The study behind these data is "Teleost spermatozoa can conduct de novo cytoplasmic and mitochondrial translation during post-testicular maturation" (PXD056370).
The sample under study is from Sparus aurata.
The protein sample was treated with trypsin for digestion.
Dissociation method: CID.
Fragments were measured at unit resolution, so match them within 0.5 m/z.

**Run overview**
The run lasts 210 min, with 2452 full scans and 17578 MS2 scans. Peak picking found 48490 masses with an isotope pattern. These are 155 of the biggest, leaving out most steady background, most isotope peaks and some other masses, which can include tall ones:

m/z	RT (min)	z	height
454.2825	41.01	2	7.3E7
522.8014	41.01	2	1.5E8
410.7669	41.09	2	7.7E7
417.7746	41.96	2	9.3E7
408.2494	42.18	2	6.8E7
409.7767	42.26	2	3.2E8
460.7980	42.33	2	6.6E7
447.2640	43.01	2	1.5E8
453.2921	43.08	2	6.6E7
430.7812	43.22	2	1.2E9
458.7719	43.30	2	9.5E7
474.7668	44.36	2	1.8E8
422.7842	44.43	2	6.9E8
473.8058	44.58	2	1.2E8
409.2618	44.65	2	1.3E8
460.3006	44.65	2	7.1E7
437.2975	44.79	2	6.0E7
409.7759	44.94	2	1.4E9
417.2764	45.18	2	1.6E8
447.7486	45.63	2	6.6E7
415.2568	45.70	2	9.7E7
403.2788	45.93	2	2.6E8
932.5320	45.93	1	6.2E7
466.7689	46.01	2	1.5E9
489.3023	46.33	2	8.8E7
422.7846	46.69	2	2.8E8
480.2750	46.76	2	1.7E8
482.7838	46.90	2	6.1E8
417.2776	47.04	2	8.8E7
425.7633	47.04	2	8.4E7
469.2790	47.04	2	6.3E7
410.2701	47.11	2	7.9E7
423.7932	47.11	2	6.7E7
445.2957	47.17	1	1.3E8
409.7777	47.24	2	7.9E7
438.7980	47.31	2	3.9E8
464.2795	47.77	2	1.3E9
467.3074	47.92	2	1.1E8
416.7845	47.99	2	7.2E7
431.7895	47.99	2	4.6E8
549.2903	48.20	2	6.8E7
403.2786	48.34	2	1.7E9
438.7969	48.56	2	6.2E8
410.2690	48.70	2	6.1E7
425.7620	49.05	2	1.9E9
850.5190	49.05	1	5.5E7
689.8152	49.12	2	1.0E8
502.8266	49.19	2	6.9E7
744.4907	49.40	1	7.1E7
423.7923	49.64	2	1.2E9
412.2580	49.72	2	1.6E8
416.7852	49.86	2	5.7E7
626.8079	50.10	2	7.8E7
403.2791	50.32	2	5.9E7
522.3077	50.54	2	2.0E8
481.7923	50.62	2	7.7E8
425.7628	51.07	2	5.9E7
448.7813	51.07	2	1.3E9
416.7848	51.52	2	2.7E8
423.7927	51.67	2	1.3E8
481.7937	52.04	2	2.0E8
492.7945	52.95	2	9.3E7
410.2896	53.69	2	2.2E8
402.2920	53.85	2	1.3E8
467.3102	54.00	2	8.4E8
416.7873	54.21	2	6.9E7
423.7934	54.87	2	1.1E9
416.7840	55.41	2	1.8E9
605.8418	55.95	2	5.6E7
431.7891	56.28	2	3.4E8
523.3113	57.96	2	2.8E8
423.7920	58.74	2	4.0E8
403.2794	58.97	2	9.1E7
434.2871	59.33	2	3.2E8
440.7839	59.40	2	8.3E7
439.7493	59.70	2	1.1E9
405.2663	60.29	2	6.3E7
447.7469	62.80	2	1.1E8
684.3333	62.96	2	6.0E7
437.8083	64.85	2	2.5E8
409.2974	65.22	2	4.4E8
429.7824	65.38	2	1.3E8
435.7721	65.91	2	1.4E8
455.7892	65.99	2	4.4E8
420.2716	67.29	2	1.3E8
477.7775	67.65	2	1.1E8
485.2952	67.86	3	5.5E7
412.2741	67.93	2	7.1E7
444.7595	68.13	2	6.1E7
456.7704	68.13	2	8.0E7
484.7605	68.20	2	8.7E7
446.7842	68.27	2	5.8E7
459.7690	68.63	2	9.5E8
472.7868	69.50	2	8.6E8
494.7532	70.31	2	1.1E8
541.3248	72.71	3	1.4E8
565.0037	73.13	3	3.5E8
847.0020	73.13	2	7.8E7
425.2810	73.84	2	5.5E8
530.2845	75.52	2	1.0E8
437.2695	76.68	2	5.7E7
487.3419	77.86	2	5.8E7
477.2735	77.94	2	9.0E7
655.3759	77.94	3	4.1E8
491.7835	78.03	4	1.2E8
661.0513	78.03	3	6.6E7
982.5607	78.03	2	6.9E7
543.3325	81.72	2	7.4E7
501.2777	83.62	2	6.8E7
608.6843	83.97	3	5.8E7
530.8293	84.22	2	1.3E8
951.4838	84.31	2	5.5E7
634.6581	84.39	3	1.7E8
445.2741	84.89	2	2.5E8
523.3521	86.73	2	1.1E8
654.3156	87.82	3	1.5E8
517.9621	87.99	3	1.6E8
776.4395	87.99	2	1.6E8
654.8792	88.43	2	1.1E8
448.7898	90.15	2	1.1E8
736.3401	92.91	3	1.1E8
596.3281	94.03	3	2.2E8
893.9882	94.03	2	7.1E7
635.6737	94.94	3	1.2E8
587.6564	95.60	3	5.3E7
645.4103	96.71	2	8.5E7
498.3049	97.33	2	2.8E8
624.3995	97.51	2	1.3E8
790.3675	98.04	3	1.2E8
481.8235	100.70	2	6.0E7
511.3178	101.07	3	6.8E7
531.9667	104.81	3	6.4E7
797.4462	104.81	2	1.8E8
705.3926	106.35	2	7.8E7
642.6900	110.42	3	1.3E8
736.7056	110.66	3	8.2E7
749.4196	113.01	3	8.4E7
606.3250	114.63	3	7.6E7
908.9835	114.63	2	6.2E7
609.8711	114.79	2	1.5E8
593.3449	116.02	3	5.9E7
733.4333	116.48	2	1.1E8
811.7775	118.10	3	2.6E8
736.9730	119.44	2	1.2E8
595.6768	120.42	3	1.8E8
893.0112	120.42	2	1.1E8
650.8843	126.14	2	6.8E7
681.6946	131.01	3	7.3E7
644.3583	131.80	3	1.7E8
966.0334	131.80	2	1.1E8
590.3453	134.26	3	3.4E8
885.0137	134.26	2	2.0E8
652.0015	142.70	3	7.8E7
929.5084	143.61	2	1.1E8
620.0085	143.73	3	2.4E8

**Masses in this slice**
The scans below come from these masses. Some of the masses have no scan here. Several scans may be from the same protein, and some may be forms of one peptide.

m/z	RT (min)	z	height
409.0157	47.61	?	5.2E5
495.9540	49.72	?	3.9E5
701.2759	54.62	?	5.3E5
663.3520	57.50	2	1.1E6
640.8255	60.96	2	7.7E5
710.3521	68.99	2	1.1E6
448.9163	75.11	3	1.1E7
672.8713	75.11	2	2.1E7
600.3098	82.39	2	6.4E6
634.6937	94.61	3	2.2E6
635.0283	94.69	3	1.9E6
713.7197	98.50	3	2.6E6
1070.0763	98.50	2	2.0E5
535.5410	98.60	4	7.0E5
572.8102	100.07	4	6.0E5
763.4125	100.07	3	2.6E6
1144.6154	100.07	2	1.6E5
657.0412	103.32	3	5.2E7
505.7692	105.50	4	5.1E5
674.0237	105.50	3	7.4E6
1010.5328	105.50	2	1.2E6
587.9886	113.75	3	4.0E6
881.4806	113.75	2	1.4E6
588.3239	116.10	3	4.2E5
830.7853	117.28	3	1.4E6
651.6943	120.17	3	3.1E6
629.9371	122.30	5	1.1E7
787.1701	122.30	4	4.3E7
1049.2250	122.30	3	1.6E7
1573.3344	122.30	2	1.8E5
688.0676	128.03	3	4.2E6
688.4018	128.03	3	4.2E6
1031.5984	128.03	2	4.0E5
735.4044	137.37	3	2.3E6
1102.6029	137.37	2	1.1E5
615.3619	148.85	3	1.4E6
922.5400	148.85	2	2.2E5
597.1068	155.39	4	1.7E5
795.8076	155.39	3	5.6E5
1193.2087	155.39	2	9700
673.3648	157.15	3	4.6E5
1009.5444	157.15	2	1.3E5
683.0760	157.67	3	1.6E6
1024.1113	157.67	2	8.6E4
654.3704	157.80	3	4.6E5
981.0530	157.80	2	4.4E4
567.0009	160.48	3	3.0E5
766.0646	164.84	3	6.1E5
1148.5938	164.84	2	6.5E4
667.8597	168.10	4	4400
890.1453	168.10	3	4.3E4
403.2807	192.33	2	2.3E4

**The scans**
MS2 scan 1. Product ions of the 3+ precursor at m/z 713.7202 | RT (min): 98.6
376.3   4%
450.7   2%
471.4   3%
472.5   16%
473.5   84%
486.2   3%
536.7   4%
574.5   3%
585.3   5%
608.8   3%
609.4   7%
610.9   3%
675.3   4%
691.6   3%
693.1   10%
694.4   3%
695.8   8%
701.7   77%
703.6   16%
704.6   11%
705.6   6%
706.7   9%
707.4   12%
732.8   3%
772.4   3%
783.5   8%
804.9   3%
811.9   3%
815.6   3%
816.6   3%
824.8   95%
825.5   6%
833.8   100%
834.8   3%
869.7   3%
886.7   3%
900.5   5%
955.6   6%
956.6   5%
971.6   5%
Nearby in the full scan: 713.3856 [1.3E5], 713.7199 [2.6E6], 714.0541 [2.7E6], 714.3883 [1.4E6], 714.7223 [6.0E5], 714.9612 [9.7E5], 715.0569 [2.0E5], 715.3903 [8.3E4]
Proposed peptide: (+229.16)-IAVC(+57.02)GGIATYNDTTPK(+229.16) (prob. 90%)
Ions assigned: b14(2+) 833.8 | b14-H2O(2+) 824.8 | y2 473.5 | b13(2+) 783.5 | b7 900.5 | b8 971.6 | y1 376.3 | y3 574.5 | y5-H2O 772.4

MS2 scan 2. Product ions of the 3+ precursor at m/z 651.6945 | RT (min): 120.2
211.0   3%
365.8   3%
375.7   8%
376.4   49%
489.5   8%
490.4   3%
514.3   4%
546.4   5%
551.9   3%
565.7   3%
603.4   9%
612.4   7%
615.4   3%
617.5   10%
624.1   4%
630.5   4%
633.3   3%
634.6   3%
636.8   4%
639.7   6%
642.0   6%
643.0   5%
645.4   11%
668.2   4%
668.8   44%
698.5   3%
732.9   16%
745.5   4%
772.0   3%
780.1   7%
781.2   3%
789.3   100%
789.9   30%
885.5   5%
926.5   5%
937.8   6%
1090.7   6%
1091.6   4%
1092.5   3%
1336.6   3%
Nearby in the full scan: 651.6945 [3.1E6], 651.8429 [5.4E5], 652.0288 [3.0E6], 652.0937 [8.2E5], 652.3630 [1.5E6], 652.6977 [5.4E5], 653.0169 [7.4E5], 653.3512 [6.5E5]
Proposed peptide: (+229.16)-TGMTTSESQLAAVAK(+229.16) (prob. 45%); something else (prob. 55%)
Ions assigned: b14(2+) 789.3 | y1 376.4 | b11(2+) 668.8 | y4 617.5 | b4-NH3 603.4 | y3 546.4 | b11 1336.6

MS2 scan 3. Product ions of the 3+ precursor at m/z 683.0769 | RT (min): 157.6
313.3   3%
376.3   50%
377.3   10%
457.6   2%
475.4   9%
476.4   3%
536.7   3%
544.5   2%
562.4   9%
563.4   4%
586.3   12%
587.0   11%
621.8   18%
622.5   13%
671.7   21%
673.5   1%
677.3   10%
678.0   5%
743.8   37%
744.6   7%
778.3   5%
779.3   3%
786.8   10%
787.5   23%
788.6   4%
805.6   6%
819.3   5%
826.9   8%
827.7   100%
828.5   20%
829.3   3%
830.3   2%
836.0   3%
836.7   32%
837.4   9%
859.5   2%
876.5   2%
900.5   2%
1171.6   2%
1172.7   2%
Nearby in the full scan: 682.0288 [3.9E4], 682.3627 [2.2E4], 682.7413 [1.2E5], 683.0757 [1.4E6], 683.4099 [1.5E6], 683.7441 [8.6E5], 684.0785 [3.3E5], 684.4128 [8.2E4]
Proposed peptide: (+229.16)-IFLIIADGVANESVK(+229.16) (prob. 99%)
Ions assigned: b14-H2O(2+) 827.7 | y1 376.3 | b12(2+) 743.8 | b14(2+) 836.7 | b10(2+) 621.8 | b9(2+) 586.3 | b13(2+) 786.8 | y1 isotope 377.3 | precursor-H2O(3+) 677.3 | y2 475.4 | y3 562.4 | y5 805.6 | y3 isotope 563.4 | b8(2+) 536.7 | y2 isotope 476.4 | y3-H2O 544.5 | y6 876.5 | b9 1171.6 | b9 isotope 1172.7

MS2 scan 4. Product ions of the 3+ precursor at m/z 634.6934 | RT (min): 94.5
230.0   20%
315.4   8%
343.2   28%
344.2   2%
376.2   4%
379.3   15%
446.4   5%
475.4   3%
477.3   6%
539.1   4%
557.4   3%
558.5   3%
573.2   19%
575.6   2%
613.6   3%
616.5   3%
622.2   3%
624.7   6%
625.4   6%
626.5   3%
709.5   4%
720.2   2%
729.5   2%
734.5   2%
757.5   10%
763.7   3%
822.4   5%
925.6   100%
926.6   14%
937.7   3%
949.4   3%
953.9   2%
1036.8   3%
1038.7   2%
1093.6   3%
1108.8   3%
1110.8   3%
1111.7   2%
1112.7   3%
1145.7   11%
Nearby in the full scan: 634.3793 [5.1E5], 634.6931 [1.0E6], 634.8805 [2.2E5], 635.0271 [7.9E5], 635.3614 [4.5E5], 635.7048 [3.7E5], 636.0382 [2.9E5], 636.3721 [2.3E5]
Proposed peptide: (+229.16)-LEYEGQPVPANVK(+229.16) (prob. 90%)
Ions assigned: b1 343.2 | b8(2+) 573.2 | y5(2+) 379.3 | b8 1145.7 | y5 757.5 | a1 315.4 | y7(2+) 477.3 | y1 376.2 | b6 949.4

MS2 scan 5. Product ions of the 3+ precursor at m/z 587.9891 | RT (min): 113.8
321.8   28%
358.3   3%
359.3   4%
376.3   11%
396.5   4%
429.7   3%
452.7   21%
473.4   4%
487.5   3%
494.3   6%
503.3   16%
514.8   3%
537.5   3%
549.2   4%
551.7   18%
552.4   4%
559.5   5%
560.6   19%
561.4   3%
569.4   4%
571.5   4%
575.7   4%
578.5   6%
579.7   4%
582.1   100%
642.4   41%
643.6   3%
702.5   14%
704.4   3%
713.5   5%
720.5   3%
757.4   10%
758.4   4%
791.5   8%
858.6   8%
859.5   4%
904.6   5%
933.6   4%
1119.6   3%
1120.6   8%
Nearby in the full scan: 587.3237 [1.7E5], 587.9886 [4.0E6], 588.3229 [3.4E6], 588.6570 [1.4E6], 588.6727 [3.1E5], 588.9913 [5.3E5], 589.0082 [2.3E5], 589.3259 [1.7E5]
Proposed peptide: (+229.16)-LYTLALTDPDAPSR (prob. 99%)
Ions assigned: precursor-H2O(3+) 582.1 | y6 642.4 | y6(2+) 321.8 | b8(2+) 560.6 | b7(2+) 503.3 | b4-H2O or b11(2+) 702.5 | y7 757.4 | b8 1120.6 | y8 858.6 | b5 791.5 | y11(2+) 578.5 | b6 904.6 | y3 359.3 | y11-H2O(2+) 569.4 | y7 isotope 758.4 | y8 isotope 859.5 | b4 720.5 | y8(2+) 429.7

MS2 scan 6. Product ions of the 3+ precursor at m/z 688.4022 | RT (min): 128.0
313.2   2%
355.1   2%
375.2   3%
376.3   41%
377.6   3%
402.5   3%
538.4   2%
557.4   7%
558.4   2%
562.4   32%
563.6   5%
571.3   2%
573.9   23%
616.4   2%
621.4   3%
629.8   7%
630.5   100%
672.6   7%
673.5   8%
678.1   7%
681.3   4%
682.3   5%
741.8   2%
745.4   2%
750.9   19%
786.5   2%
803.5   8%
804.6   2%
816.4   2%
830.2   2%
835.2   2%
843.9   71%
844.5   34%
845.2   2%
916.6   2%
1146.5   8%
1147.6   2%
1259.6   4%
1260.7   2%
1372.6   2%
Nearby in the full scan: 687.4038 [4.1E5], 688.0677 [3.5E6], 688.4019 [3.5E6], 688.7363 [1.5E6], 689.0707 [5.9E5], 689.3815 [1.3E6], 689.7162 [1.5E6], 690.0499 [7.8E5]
Proposed peptide: (+229.16)-TLISTSADGAILQWK(+229.16) isolated at M+1 (prob. 99%)
Ions assigned: b11(2+) 630.5 | b14(2+) 843.9 | y1 376.3 | y2 562.4 | b10(2+) 573.9 | b13(2+) 750.9 | y3-NH3 673.5 | b10 1146.5 | y4 803.5 | b12-H2O(2+) 678.1 | b3 557.4 | precursor-H2O(3+) 682.3 | y2 isotope 563.6 | b11 1259.6 | y4(2+) 402.5 | b11-H2O(2+) 621.4 | b9(2+) 538.4 | y4 isotope 804.6 | b3 isotope 558.4 | b10 isotope 1147.6 | b11 isotope 1260.7

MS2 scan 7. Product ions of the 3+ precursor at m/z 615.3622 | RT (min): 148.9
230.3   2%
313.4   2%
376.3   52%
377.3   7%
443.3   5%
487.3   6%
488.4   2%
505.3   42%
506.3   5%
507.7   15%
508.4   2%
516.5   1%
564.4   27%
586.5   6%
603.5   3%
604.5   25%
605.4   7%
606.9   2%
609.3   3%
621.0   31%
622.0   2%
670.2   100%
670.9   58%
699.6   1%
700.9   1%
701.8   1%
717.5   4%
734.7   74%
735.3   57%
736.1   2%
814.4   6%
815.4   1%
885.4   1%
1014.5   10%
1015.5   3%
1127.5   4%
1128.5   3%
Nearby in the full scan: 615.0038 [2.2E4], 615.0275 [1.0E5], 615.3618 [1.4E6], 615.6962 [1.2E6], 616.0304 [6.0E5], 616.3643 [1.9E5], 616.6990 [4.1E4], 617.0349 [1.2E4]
Proposed peptide: (+229.16)-LPGWAMELLVEK(+229.16) (prob. 99%)
Ions assigned: b10(2+) 670.2 | b11(2+) 734.7 | y1 376.3 | y2 505.3 | b9(2+) 621.0 | b8(2+) 564.4 | y3 604.5 | b7(2+) 507.7 | b7 1014.5 | y1 isotope 377.3 | y3 isotope 605.4 | y2-H2O 487.3 | y3-H2O 586.5 | b6(2+) 443.3 | y2 isotope 506.3 | y4 717.5 | b8 1127.5 | b8 isotope 1128.5 | precursor-H2O(3+) 609.3 | b7 isotope 1015.5 | y2-H2O isotope 488.4 | b6 885.4

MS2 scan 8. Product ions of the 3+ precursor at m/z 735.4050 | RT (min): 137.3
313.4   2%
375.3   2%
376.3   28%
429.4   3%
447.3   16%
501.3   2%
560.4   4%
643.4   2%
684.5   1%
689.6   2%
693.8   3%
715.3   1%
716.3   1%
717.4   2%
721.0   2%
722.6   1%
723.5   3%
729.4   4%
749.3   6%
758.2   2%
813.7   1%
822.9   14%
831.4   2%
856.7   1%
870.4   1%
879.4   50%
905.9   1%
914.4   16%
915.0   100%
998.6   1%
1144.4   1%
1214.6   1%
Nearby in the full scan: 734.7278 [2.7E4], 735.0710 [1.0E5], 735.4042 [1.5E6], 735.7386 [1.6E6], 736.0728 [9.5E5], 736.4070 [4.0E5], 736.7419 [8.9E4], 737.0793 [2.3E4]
Proposed peptide: (+229.16)-GDVPSSLLSEATEELAK(+229.16) (prob. 90%)
Ions assigned: b16(2+) 915.0 | b15(2+) 879.4 | y1 376.3 | y2 447.3 | b14(2+) 822.9 | b13-H2O(2+) 749.3 | precursor-H2O(3+) 729.4 | y2-H2O 429.4 | b12(2+) 693.8 | y4 689.6 | b11(2+) 643.4 | b3 501.3 | b8 998.6

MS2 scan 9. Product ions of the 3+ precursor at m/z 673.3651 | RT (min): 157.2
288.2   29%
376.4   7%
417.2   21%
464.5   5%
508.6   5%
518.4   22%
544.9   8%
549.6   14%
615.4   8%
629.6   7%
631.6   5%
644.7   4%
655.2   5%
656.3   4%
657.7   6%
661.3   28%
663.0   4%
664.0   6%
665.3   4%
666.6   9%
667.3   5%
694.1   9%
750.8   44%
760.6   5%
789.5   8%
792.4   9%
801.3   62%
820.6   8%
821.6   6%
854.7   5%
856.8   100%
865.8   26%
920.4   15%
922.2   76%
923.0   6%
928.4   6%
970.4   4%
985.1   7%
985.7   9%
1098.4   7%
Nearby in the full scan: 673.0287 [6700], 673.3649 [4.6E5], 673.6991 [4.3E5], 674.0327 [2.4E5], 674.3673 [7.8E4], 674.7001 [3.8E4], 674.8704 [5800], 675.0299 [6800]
Proposed peptide: (+229.16)-IMSIDPVLC(+57.02)ELTELR (prob. 99%)
Ions assigned: b13-H2O(2+) 856.8 | b14(2+) 922.2 | b12(2+) 801.3 | b11(2+) 750.8 | y2 288.2 | b13(2+) 865.8 | y4 518.4 | y3 417.2 | y7 920.4 | b8(2+) 549.6 | b12-H2O(2+) 792.4 | b7 985.7 | b5 789.5 | y10(2+) 615.4 | y11-H2O(2+) 664.0 | y6 760.6

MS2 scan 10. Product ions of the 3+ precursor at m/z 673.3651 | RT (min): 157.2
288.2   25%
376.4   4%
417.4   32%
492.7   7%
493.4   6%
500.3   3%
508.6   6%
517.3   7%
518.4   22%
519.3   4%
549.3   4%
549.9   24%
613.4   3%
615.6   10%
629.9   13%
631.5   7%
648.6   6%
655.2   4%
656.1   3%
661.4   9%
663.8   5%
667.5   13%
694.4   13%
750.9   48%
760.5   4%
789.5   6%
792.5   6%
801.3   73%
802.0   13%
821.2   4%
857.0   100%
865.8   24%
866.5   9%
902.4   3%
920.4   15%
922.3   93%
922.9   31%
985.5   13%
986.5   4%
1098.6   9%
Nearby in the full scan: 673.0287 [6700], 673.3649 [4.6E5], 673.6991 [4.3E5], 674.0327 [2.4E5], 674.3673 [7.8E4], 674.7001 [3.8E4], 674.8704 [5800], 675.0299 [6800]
Same precursor as scan 9 and at about the same time. The peaks in common include scan 9's b13(2+), b14(2+), y2, y3, y4, y6, y7 and y10(2+).
Proposed peptide: (+229.16)-IMSIDPVLC(+57.02)ELTELR (prob. 99%)
Ions assigned: b13-H2O(2+) 857.0 | b14(2+) 922.3 | b12(2+) 801.3 | b11(2+) 750.9 | y3 417.4 | y2 288.2 | b8(2+) 549.9 | b13(2+) 865.8 | y4 518.4 | y7 920.4 | b7 985.5 | b10(2+) 694.4 | precursor-H2O(3+) 667.5 | b9(2+) 629.9 | y10(2+) 615.6 | b8 1098.6 | y5 631.5 | y8(2+) 517.3 | b7(2+) 493.4 | b12-H2O(2+) 792.5 | b5 789.5 | y11-H2O(2+) 663.8 | y6 760.5 | y4 isotope 519.3 | b7 isotope 986.5 | y4-H2O 500.3 | y7-H2O 902.4 | y5-H2O 613.4

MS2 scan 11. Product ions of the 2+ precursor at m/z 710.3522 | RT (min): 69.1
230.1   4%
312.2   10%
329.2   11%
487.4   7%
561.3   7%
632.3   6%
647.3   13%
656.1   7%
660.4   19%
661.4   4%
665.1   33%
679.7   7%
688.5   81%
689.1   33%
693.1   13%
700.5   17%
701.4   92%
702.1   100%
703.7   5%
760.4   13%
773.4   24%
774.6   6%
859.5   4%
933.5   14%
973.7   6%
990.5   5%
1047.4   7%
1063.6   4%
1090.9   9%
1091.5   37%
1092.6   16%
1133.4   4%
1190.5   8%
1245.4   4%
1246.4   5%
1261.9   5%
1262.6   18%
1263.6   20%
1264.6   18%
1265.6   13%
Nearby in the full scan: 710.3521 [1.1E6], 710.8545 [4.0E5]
Proposed peptide: (+229.16)-GC(+57.02)NVLC(+57.02)GTPGR (prob. 99%)
Ions assigned: precursor-H2O(2+) 701.4 | b8 1091.5 | b5 773.4 | b4 660.4 | b8 isotope 1092.6 | b6 933.5 | y6 647.3 | y7 760.4 | y3 329.2 | y3-NH3 312.2 | b3 561.3 | a4 632.3 | b5 isotope 774.6 | b7 990.5 | y8 859.5 | a8 1063.6 | b4 isotope 661.4

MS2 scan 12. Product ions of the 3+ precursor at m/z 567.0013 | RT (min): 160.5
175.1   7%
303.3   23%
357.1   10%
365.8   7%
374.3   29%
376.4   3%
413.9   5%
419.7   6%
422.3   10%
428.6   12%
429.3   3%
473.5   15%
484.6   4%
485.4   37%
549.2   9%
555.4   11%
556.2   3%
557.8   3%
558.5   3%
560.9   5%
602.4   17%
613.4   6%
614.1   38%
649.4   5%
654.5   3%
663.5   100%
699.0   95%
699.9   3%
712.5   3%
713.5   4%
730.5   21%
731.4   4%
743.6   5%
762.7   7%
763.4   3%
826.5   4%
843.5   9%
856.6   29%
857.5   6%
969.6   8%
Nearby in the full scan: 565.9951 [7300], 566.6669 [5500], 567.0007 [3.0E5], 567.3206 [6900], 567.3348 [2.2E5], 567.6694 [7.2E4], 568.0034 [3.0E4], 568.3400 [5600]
Proposed peptide: (+229.16)-ALLDTIIQEVAQR (prob. 99%)
Ions assigned: b10(2+) 663.5 | b11(2+) 699.0 | b9(2+) 614.1 | b7(2+) 485.4 | y3 374.3 | b6 856.6 | y2 303.3 | y6 730.5 | y5 602.4 | y4 473.5 | b6(2+) 428.6 | y7(2+) 422.3 | b8(2+) 549.2 | y7 843.5 | b7 969.6 | y1 175.1 | y6(2+) 365.8 | b6 isotope 857.5 | b5 743.6 | y7-NH3 826.5 | y6 isotope 731.4 | y6-H2O 712.5 | b10-H2O(2+) 654.5

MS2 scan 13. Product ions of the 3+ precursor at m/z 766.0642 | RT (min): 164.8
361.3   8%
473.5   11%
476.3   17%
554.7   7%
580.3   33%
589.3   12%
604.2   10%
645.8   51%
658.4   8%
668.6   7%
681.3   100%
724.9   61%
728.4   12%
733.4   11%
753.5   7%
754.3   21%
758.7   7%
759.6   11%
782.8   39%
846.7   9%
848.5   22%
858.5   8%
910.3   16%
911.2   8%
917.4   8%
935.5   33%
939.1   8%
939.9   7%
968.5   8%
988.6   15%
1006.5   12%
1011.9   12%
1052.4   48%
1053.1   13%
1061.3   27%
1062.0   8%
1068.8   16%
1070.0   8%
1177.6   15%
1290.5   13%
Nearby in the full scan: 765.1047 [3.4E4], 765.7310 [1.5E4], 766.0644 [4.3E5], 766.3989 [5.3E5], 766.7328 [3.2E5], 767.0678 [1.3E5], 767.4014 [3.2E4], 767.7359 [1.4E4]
Proposed peptide: (+229.16)-SDIISLFTALASDEQDSVR (prob. 99%)
Ions assigned: b11(2+) 681.3 | b12(2+) 724.9 | b10(2+) 645.8 | b18-H2O(2+) 1052.4 | b13(2+) 782.8 | y8 935.5 | b9-H2O(2+) 580.3 | y7 848.5 | y4 476.3 | b9 1177.6 | b10 1290.5 | b9(2+) 589.3 | b17(2+) 1011.9 | y9 1006.5 | y6 733.4 | y5 604.2 | b4 658.4 | b18(2+) 1062.0 | b6 858.5 | y8-H2O 917.4 | b16(2+) 968.5 | y3 361.3

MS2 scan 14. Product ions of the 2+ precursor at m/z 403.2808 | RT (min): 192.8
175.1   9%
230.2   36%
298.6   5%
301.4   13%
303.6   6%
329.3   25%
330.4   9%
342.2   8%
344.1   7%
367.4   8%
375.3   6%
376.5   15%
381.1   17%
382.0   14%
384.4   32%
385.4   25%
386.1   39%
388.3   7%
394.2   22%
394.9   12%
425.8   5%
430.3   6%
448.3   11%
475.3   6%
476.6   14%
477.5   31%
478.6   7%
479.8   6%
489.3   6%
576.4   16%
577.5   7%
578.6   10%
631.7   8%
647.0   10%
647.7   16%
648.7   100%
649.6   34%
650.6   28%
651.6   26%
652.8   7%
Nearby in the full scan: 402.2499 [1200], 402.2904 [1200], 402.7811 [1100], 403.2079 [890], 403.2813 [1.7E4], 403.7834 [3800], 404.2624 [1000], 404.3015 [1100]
Proposed peptide: no reliable match

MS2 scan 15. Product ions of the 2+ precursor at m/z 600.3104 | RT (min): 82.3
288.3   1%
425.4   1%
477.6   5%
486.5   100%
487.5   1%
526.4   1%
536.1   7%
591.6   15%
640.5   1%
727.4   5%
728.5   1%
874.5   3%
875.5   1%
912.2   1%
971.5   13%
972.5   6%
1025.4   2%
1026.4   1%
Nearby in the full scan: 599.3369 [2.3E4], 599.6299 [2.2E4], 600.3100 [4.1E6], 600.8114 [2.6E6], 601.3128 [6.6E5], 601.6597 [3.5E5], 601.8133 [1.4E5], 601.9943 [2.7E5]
Proposed peptide: (+42.01)-SVPFSNTHLR (prob. 99%)
Ions assigned: y8(2+) 486.5 | precursor-H2O(2+) 591.6 | y8 971.5 | y9(2+) 536.1 | y8 isotope 972.5 | y8-H2O(2+) 477.6 | y6 727.4 | y7 874.5 | b9 1025.4 | y4 526.4 | y7 isotope 875.5 | b9 isotope 1026.4 | y6 isotope 728.5 | y2 288.3

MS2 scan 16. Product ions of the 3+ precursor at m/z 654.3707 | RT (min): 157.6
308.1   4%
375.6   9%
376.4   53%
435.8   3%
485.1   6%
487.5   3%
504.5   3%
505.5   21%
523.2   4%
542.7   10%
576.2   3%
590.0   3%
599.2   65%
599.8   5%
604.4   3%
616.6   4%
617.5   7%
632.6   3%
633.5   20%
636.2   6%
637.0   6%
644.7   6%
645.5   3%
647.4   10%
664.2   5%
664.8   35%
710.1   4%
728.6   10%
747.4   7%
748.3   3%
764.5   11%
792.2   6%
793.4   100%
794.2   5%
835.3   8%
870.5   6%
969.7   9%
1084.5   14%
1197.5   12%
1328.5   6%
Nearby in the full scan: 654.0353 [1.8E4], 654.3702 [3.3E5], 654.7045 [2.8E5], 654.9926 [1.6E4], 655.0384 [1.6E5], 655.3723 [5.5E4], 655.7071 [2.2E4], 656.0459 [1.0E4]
Proposed peptide: (+229.16)-LADDLLVDIMQEK(+229.16) (prob. 99%)
Ions assigned: b12(2+) 793.4 | b9(2+) 599.2 | y1 376.4 | b10(2+) 664.8 | y2 505.5 | y3 633.5 | b8 1084.5 | b9 1197.5 | y4 764.5 | b8(2+) 542.7 | b7 969.7 | y4-NH3 747.4 | b6 870.5 | b4 644.7 | y2-H2O 487.5 | b6(2+) 435.8 | y4-NH3 isotope 748.3

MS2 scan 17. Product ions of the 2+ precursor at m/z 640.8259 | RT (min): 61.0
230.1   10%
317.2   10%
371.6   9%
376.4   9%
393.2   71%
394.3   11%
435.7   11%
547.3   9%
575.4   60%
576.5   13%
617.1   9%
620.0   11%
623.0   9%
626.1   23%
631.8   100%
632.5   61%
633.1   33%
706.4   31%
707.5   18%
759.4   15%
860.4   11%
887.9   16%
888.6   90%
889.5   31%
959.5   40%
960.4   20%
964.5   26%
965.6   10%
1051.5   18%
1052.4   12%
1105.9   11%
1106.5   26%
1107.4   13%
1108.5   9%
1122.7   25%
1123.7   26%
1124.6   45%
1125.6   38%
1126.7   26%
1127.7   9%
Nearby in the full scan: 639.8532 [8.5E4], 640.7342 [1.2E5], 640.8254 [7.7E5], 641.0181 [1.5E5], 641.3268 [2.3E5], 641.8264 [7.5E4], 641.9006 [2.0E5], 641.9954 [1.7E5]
Proposed peptide: (+229.16)-SGSNPSEAFR (prob. 95%)
Ions assigned: precursor-H2O(2+) 631.8 | b7 888.6 | y3 393.2 | b4 575.4 | b8 959.5 | b7 isotope 889.5 | y6 706.4 | b9 1106.5 | y9 964.5 | b8 isotope 960.4 | y6 isotope 707.5 | b6 759.4 | b4 isotope 576.5 | b9 isotope 1107.4 | y3 isotope 394.3 | b1 317.2 | y9 isotope 965.6 | a4 547.3

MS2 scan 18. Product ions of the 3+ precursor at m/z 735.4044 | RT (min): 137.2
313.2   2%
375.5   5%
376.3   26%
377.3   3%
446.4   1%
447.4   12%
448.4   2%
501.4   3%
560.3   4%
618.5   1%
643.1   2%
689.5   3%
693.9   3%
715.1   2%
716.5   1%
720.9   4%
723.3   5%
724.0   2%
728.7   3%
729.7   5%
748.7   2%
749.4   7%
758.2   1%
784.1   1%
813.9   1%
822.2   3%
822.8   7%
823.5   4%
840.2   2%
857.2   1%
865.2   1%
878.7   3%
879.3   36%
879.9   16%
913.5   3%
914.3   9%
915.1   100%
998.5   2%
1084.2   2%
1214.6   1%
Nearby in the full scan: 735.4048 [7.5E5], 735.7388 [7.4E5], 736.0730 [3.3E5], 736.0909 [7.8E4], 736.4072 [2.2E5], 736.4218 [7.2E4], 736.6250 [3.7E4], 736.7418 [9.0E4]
Same precursor as scan 8 and at about the same time. Recurring here: scan 8's b3, b12(2+), b15(2+), b16(2+), y1, y2 and y4.
Proposed peptide: (+229.16)-GDVPSSLLSEATEELAK(+229.16) (prob. 90%)
Ions assigned: b16(2+) 915.1 | b15(2+) 879.3 | y1 376.3 | y2 447.4 | b13-H2O(2+) 749.4 | precursor-H2O(3+) 729.7 | b12(2+) 693.9 | y1 isotope 377.3 | b3 501.4 | y4 689.5 | y2 isotope 448.4

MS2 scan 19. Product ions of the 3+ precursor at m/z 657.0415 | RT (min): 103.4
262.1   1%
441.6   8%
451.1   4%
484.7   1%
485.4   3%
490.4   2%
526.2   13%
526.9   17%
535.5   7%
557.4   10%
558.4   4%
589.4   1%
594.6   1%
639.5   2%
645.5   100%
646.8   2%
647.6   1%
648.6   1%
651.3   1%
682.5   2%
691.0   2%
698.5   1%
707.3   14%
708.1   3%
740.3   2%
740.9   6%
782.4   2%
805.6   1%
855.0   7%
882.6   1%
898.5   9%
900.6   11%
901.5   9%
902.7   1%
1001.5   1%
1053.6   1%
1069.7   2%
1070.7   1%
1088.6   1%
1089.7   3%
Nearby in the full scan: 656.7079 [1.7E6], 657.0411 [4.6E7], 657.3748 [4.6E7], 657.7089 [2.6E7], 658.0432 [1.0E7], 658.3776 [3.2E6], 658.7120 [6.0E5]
Proposed peptide: (+229.16)-EPVLLDAAELSLSQVR (prob. 65%); something else (prob. 35%)
Ions assigned: b12(2+) 740.9

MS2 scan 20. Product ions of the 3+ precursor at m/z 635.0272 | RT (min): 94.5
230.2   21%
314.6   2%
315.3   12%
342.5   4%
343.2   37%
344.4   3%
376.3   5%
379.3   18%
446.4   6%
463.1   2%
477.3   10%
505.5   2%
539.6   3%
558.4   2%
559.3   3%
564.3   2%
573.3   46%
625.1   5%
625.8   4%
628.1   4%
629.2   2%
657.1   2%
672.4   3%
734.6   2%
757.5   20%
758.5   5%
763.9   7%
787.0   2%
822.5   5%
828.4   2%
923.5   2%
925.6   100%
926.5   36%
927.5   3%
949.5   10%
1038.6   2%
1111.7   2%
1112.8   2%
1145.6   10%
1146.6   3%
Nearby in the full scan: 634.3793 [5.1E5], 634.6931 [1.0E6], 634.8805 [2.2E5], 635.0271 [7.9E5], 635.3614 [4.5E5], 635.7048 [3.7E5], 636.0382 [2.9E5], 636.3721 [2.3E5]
Proposed peptide: (+229.16)-LEYEGQPVPANVK(+229.16) isolated at M+1 (prob. 55%); something else (prob. 45%)
Ions assigned: b8(2+) 573.3 | b1 343.2 | y5 757.5 | y5(2+) 379.3 | a1 315.3 | b8 1145.6 | y7(2+) 477.3 | b6 949.5 | b12(2+) 763.9 | y5 isotope 758.5 | y1 376.3 | b8 isotope 1146.6 | b8-H2O(2+) 564.3

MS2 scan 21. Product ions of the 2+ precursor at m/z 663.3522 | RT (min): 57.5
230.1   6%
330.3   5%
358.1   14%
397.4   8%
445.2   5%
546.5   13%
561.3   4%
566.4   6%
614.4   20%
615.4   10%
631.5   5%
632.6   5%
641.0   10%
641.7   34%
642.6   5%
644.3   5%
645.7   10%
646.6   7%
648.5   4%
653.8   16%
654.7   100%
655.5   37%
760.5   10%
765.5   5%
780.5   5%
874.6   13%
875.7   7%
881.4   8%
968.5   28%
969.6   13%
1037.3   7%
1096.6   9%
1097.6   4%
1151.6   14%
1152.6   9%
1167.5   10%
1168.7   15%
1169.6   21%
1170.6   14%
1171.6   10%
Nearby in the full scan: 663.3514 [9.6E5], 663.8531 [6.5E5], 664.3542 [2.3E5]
Proposed peptide: (+229.16)-QSTITNYNR (prob. 99%)
Ions assigned: precursor-H2O(2+) 654.7 | y8 968.5 | b8 1151.6 | b1 358.1 | b3 546.5 | y8 isotope 969.6 | b6 874.6 | b5 760.5 | b8 isotope 1152.6 | y7 881.4 | b7 1037.3 | b6 isotope 875.7 | y4 566.4 | b2 445.2 | y6 780.5 | a4 631.5 | a1 330.3

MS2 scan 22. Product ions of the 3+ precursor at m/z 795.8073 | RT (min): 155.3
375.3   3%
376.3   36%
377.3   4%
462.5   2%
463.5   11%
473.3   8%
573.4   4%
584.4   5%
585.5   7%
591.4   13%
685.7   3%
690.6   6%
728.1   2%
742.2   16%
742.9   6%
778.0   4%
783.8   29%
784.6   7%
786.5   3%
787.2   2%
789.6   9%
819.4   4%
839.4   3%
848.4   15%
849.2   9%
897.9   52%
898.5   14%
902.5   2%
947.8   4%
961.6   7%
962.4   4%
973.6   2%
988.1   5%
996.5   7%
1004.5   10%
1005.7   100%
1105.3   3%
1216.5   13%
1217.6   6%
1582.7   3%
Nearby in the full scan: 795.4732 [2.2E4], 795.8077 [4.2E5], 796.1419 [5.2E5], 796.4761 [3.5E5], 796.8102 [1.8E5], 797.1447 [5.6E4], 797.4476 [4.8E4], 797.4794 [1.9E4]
Proposed peptide: (+229.16)-QIFELLDQPGLVLVQSK(+229.16) (prob. 99%)
Ions assigned: b16(2+) 1005.7 | b14(2+) 897.9 | y1 376.3 | b11(2+) 742.2 | b13(2+) 848.4 | y3 591.4 | b8 1216.5 | y2 463.5 | y9(2+) 585.5 | y4 690.6 | b8 isotope 1217.6 | y3-H2O 573.4 | y1 isotope 377.3 | y5-NH3 786.5 | y6 902.5 | b6 973.6

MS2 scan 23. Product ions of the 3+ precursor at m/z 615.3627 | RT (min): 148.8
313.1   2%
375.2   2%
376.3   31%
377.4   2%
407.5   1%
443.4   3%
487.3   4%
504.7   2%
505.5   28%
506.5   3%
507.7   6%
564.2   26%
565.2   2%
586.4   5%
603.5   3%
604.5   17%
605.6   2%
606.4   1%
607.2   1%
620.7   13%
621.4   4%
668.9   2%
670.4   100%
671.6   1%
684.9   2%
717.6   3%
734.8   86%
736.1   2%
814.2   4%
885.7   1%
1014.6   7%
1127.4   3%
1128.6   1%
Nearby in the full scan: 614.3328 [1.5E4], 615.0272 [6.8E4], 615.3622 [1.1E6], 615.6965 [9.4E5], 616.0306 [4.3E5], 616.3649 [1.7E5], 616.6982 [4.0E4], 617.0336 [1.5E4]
The same precursor as scan 7 and at about the same time. The peaks in common include that scan's b8(2+), b9(2+), b10(2+), b11(2+), y1, y2, y3 and y4.
Proposed peptide: (+229.16)-LPGWAMELLVEK(+229.16) (prob. 99%)
Ions assigned: b10(2+) 670.4 | b11(2+) 734.8 | y1 376.3 | y2 505.5 | b8(2+) 564.2 | y3 604.5 | b9(2+) 620.7 | b7 1014.6 | b7(2+) 507.7 | y3-H2O 586.4 | y2-H2O 487.3 | b6(2+) 443.4 | y2 isotope 506.5 | y4 717.6 | y1 isotope 377.4 | y3 isotope 605.6

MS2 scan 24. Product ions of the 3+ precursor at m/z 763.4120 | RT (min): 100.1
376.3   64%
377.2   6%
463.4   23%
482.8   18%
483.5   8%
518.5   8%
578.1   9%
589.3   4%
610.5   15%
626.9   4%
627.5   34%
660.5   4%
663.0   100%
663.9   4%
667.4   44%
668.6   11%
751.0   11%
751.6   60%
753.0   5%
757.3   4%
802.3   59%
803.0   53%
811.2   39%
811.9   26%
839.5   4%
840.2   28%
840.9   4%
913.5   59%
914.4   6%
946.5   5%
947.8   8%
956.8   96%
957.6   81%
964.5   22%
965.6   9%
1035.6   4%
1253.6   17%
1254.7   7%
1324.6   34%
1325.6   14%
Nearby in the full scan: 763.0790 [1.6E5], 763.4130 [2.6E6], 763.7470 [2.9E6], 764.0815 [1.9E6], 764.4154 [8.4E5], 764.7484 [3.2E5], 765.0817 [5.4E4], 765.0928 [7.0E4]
Proposed peptide: (+229.16)-GIQGDNPQDVAPTVGFSK(+229.16) (prob. 90%)
Ions assigned: b11(2+) 663.0 | b17(2+) 956.8 | y1 376.3 | b16(2+) 913.5 | b14-H2O(2+) 802.3 | y4 667.4 | b14(2+) 811.2 | b11 1324.6 | b10(2+) 627.5 | b15(2+) 840.2 | y2 463.4 | y7 964.5 | y7(2+) 482.8 | b10 1253.6 | y3 610.5 | b11 isotope 1325.6 | y7 isotope 965.6 | b9(2+) 578.1 | y8(2+) 518.5 | b10 isotope 1254.7 | y1 isotope 377.2 | b13-H2O(2+) 753.0 | y7-H2O 946.5 | y8 1035.6

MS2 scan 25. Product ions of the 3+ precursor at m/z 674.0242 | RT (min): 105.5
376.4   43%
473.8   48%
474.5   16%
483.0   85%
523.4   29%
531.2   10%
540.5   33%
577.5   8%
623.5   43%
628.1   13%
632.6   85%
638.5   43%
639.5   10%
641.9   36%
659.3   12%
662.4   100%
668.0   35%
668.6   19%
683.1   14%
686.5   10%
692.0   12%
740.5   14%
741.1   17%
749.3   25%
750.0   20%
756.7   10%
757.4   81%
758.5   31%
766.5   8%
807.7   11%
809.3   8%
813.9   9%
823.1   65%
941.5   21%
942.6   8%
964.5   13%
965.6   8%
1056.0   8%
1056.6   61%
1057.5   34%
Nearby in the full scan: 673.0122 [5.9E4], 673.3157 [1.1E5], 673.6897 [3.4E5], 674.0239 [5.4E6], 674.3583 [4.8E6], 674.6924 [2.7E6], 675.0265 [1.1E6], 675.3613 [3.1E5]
Proposed peptide: (+229.16)-IIDDAPSDPTQDFK(+229.16) (prob. 99%)
Ions assigned: y6(2+) 483.0 | y9(2+) 632.6 | b5 757.4 | b13(2+) 823.1 | b8 1056.6 | y3 638.5 | y1 376.4 | y10(2+) 668.0 | b8 isotope 1057.5 | y7(2+) 540.5 | b5 isotope 758.5 | y2 523.4 | b12(2+) 749.3 | b7 941.5 | b12-H2O(2+) or b5-NH3 740.5 | b11-H2O(2+) 683.1 | b10(2+) 628.1 | y6 964.5 | b11(2+) 692.0 | y3 isotope 639.5 | b4 686.5 | b7 isotope 942.6 | b9(2+) 577.5 | y4 766.5 | y6 isotope 965.6

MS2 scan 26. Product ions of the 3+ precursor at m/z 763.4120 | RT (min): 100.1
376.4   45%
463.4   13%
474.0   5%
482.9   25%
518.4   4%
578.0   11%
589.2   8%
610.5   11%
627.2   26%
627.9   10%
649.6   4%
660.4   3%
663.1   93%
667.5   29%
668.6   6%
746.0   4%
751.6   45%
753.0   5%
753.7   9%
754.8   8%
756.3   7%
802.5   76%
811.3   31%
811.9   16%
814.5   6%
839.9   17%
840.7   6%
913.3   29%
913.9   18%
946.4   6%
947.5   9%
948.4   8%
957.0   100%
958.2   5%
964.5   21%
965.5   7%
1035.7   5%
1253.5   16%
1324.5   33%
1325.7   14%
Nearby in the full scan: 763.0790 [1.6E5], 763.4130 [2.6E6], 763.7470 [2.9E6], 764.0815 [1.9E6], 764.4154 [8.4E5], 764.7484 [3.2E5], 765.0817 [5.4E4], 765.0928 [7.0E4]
Same precursor as scan 24 and at about the same time. Shared peaks include scan 24's b17(2+), y1, y2, y3, y4, y7(2+), y8 and y8(2+).
Proposed peptide: (+229.16)-GIQGDNPQDVAPTVGFSK(+229.16) (prob. 90%)
Ions assigned: b17(2+) 957.0 | b11(2+) 663.1 | b14-H2O(2+) 802.5 | y1 376.4 | b14(2+) 811.3 | y4 667.5 | b10(2+) 627.2 | y7(2+) 482.9 | b16(2+) 913.9 | b15(2+) 839.9 | y2 463.4 | y3 610.5 | b9(2+) 578.0 | y7-NH3 947.5 | y4 isotope 668.6 | b6 814.5 | b13-H2O(2+) 753.0 | y8 1035.7 | y8(2+) 518.4

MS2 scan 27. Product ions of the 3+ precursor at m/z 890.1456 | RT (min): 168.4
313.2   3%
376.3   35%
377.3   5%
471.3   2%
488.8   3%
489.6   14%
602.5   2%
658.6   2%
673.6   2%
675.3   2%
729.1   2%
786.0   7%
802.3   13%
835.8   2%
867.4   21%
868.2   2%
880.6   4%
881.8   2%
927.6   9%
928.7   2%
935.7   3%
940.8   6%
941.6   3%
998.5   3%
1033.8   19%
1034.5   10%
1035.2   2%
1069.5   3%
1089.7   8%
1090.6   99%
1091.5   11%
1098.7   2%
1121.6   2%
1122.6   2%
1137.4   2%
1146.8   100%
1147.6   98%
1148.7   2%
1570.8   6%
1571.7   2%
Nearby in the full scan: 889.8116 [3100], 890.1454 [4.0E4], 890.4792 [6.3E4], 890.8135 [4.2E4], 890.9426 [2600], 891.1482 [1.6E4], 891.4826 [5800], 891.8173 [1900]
Proposed peptide: (+229.16)-DQPEDIPQYAALYFDALLK(+229.16) (prob. 90%)
Ions assigned: b18(2+) 1146.8 | b17(2+) 1090.6 | y1 376.3 | b13(2+) 867.4 | b16(2+) 1033.8 | y2 489.6 | b6 927.6 | y17-H2O(2+) 1089.7 | b12(2+) 786.0 | b12 1570.8 | y1 isotope 377.3 | b15(2+) 998.5 | y6 935.7 | y2-H2O 471.3 | b6 isotope 928.7 | b12 isotope 1571.7 | y4 673.6

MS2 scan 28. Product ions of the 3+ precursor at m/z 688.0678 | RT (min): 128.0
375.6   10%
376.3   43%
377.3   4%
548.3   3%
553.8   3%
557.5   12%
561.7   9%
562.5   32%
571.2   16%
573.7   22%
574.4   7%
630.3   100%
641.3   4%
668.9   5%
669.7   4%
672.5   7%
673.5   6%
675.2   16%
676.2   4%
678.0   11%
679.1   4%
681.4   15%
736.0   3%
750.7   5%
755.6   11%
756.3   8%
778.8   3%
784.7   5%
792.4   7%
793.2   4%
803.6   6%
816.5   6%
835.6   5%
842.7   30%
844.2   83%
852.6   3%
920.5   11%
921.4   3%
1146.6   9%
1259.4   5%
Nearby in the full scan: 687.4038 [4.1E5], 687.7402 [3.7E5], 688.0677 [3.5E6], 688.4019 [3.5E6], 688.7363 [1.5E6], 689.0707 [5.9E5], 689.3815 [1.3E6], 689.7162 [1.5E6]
Proposed peptide: (+229.16)-TLISTSADGAILQWK(+229.16) (prob. 90%)
Ions assigned: b11(2+) 630.3 | b14(2+) 844.2 | y1 376.3 | y2 562.5 | b10(2+) 573.7 | b3 557.5 | b12-H2O(2+) 678.0 | b10 1146.6 | y3-H2O 672.5 | y4 803.6 | y1 isotope 377.3

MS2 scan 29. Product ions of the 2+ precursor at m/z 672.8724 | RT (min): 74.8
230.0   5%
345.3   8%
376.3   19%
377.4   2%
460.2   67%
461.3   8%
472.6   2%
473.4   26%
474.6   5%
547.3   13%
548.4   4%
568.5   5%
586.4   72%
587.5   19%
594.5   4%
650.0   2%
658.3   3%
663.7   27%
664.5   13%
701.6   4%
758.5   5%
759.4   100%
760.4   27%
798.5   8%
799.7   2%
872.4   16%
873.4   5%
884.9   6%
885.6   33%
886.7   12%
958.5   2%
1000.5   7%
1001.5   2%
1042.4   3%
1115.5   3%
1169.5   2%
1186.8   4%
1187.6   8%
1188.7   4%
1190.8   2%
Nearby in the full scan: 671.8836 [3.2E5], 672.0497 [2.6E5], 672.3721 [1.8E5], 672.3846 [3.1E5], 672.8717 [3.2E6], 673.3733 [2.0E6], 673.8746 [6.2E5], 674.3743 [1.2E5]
Proposed peptide: (+229.16)-DDSPDLPK(+229.16) (prob. 98%)
Ions assigned: b5 759.4 | y3 586.4 | b2 460.2 | y6 885.6 | precursor-H2O(2+) 663.7 | b5 isotope 760.4 | y2 473.4 | y1 376.3 | y3 isotope 587.5 | b6 872.4 | b3 547.3 | y6 isotope 886.7 | y5 798.5 | b1 345.3 | b2 isotope 461.3 | y7 1000.5 | y3-H2O 568.5 | b6 isotope 873.4 | y2 isotope 474.6 | y4 701.6 | b3 isotope 548.4 | y5 isotope 799.7 | y1 isotope 377.4 | y7 isotope 1001.5

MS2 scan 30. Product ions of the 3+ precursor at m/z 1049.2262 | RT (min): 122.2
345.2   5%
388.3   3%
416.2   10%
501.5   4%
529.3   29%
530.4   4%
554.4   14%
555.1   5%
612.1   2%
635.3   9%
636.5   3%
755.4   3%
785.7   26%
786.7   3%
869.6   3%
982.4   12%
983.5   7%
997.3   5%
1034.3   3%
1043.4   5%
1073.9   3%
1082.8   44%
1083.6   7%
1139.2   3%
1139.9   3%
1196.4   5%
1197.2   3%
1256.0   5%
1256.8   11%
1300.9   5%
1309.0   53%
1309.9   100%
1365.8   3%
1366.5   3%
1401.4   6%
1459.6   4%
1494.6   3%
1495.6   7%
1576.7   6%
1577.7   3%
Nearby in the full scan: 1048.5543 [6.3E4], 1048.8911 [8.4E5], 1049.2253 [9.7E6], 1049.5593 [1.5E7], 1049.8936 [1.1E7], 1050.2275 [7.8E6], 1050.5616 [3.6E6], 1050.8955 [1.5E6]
Proposed peptide: (+229.16)-DAIPENLPPLTADFAEDK(+229.16)DVC(+57.02)K(+229.16) (prob. 99%)
Ions assigned: y19(2+) 1309.0 | y15(2+) 1082.8 | b3 529.3 | y9(2+) 785.7 | y5(2+) 554.4 | b7 982.4 | b2 416.2 | y3 635.3 | b7 isotope 983.5 | b13 1576.7 | y21(2+) 1401.4 | b19(2+) 1256.0 | b1 345.2 | precursor-H2O(3+) 1043.4 | b3 isotope 530.4 | y20(2+) 1365.8 | a2 388.3 | b13 isotope 1577.7 | y16(2+) 1139.2 | b5 755.4 | y14(2+) 1034.3

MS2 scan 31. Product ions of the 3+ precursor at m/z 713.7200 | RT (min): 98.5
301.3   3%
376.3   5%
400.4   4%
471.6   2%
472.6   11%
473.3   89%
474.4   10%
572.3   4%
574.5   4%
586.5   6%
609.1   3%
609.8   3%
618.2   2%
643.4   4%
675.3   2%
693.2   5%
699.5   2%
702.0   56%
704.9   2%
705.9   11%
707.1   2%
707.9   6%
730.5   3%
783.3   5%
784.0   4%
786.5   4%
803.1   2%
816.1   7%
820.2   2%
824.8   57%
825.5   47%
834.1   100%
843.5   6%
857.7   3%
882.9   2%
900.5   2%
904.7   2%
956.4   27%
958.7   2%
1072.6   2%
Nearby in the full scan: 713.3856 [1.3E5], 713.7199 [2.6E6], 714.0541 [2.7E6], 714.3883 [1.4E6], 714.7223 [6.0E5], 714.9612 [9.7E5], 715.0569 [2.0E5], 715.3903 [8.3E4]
Same precursor as scan 1 and at about the same time. Shared peaks include that scan's b7, b13(2+), b14(2+), y1, y2 and y3.
Proposed peptide: (+229.16)-IAVC(+57.02)GGIATYNDTTPK(+229.16) (prob. 99%)
Ions assigned: b14(2+) 834.1 | y2 473.3 | b14-H2O(2+) 824.8 | y2 isotope 474.4 | precursor-H2O(3+) 707.9 | b13(2+) 783.3 | y1 376.3 | y3 574.5 | b5 730.5 | b7 900.5 | y6 904.7 | b9 1072.6

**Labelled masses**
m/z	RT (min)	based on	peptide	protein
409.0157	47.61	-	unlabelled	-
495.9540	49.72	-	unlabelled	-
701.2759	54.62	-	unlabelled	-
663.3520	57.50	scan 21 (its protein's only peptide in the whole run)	(+229.16)-QSTITNYNR	ccdc40 (rests on one peptide)
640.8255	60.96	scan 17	(+229.16)-SGSNPSEAFR	USP5
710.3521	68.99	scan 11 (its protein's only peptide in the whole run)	(+229.16)-GC(+57.02)NVLC(+57.02)GTPGR	DDX4 (rests on one peptide)
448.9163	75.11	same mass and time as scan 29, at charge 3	(+229.16)-DDSPDLPK(+229.16)	ALB of Bos taurus, a contaminant
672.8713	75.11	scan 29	(+229.16)-DDSPDLPK(+229.16)	ALB of Bos taurus, a contaminant
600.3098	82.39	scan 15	(+42.01)-SVPFSNTHLR	Sperm autoantigenic protein 17 (A0A671WIX9)
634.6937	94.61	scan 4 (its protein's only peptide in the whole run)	(+229.16)-LEYEGQPVPANVK(+229.16)	cfap161 (rests on one peptide)
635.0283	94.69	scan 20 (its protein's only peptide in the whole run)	(+229.16)-LEYEGQPVPANVK(+229.16) isolated at M+1 (uncertain)	cfap161, if the peptide is right (rests on one peptide)
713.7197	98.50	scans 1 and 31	(+229.16)-IAVC(+57.02)GGIATYNDTTPK(+229.16)	PTGR1
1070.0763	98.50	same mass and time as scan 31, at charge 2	(+229.16)-IAVC(+57.02)GGIATYNDTTPK(+229.16)	PTGR1
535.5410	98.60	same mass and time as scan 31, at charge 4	(+229.16)-IAVC(+57.02)GGIATYNDTTPK(+229.16)	PTGR1
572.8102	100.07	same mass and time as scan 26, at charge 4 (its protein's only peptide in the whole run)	(+229.16)-GIQGDNPQDVAPTVGFSK(+229.16)	ARL13B (rests on one peptide)
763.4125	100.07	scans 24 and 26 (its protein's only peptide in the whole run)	(+229.16)-GIQGDNPQDVAPTVGFSK(+229.16)	ARL13B (rests on one peptide)
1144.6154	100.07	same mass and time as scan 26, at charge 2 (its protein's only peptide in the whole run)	(+229.16)-GIQGDNPQDVAPTVGFSK(+229.16)	ARL13B (rests on one peptide)
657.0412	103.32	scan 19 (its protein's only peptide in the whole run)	(+229.16)-EPVLLDAAELSLSQVR (uncertain)	PRKD1, if the peptide is right (rests on one peptide)
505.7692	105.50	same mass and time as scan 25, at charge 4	(+229.16)-IIDDAPSDPTQDFK(+229.16)	USP5
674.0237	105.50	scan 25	(+229.16)-IIDDAPSDPTQDFK(+229.16)	USP5
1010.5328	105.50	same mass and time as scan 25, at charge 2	(+229.16)-IIDDAPSDPTQDFK(+229.16)	USP5
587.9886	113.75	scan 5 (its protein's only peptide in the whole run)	(+229.16)-LYTLALTDPDAPSR	pebp1 (rests on one peptide)
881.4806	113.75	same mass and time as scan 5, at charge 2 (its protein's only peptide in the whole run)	(+229.16)-LYTLALTDPDAPSR	pebp1 (rests on one peptide)
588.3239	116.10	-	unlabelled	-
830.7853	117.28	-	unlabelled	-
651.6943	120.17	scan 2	(+229.16)-TGMTTSESQLAAVAK(+229.16) (only a guess)	-
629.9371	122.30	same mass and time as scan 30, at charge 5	(+229.16)-DAIPENLPPLTADFAEDK(+229.16)DVC(+57.02)K(+229.16)	ALB of Bos taurus, a contaminant
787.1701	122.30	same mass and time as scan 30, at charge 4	(+229.16)-DAIPENLPPLTADFAEDK(+229.16)DVC(+57.02)K(+229.16)	ALB of Bos taurus, a contaminant
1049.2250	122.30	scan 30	(+229.16)-DAIPENLPPLTADFAEDK(+229.16)DVC(+57.02)K(+229.16)	ALB of Bos taurus, a contaminant
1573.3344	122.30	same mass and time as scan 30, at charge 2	(+229.16)-DAIPENLPPLTADFAEDK(+229.16)DVC(+57.02)K(+229.16)	ALB of Bos taurus, a contaminant
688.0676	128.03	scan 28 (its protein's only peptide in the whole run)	(+229.16)-TLISTSADGAILQWK(+229.16)	CFAP52 (rests on one peptide)
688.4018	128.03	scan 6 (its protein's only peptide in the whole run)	(+229.16)-TLISTSADGAILQWK(+229.16) isolated at M+1	CFAP52 (rests on one peptide)
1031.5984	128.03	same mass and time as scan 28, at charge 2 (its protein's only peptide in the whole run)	(+229.16)-TLISTSADGAILQWK(+229.16)	CFAP52 (rests on one peptide)
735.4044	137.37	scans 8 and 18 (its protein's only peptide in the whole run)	(+229.16)-GDVPSSLLSEATEELAK(+229.16)	MIF (rests on one peptide)
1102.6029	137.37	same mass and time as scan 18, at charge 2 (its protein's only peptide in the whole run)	(+229.16)-GDVPSSLLSEATEELAK(+229.16)	MIF (rests on one peptide)
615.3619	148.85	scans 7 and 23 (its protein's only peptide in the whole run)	(+229.16)-LPGWAMELLVEK(+229.16)	ZFR2 (rests on one peptide)
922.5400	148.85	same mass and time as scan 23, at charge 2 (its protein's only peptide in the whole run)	(+229.16)-LPGWAMELLVEK(+229.16)	ZFR2 (rests on one peptide)
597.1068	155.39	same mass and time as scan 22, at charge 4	(+229.16)-QIFELLDQPGLVLVQSK(+229.16)	PAICS
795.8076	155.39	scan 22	(+229.16)-QIFELLDQPGLVLVQSK(+229.16)	PAICS
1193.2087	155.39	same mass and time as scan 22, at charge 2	(+229.16)-QIFELLDQPGLVLVQSK(+229.16)	PAICS
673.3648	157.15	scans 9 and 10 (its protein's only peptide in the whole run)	(+229.16)-IMSIDPVLC(+57.02)ELTELR	Leucine-rich repeat-containing protein 51 (A0A671UT83) (rests on one peptide)
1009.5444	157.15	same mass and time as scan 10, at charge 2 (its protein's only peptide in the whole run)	(+229.16)-IMSIDPVLC(+57.02)ELTELR	Leucine-rich repeat-containing protein 51 (A0A671UT83) (rests on one peptide)
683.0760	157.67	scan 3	(+229.16)-IFLIIADGVANESVK(+229.16)	IPO5
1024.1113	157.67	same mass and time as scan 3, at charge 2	(+229.16)-IFLIIADGVANESVK(+229.16)	IPO5
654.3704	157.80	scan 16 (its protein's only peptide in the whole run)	(+229.16)-LADDLLVDIMQEK(+229.16)	Adenylate kinase 7a (A0A671WCU4) (rests on one peptide)
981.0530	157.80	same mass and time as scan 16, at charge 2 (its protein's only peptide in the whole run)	(+229.16)-LADDLLVDIMQEK(+229.16)	Adenylate kinase 7a (A0A671WCU4) (rests on one peptide)
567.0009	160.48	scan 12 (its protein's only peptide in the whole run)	(+229.16)-ALLDTIIQEVAQR	RSPH3 (rests on one peptide)
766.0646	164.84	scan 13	(+229.16)-SDIISLFTALASDEQDSVR	PPP2R1B
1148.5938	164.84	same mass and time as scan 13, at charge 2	(+229.16)-SDIISLFTALASDEQDSVR	PPP2R1B
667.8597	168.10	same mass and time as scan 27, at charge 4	(+229.16)-DQPEDIPQYAALYFDALLK(+229.16)	Sperm autoantigenic protein 17 (A0A671WIX9)
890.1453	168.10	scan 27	(+229.16)-DQPEDIPQYAALYFDALLK(+229.16)	Sperm autoantigenic protein 17 (A0A671WIX9)
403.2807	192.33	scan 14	unlabelled	-

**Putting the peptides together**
- Scans 15 and 27: 2 peptides of Sperm autoantigenic protein 17 (A0A671WIX9). These scans cover residues 2-11 and 30-48 of its 67 residues.
- Scans 17 and 25: 2 peptides of Ubiquitin carboxyl-terminal hydrolase (USP5, A0A671YHY2). These scans cover residues 363-376 and 455-464 of its 852 residues.
- Scans 29 and 30: 2 peptides of Albumin (ALB, P02769, Bos taurus), a common contaminant. These scans cover residues 131-138 and 319-340 of its 607 residues.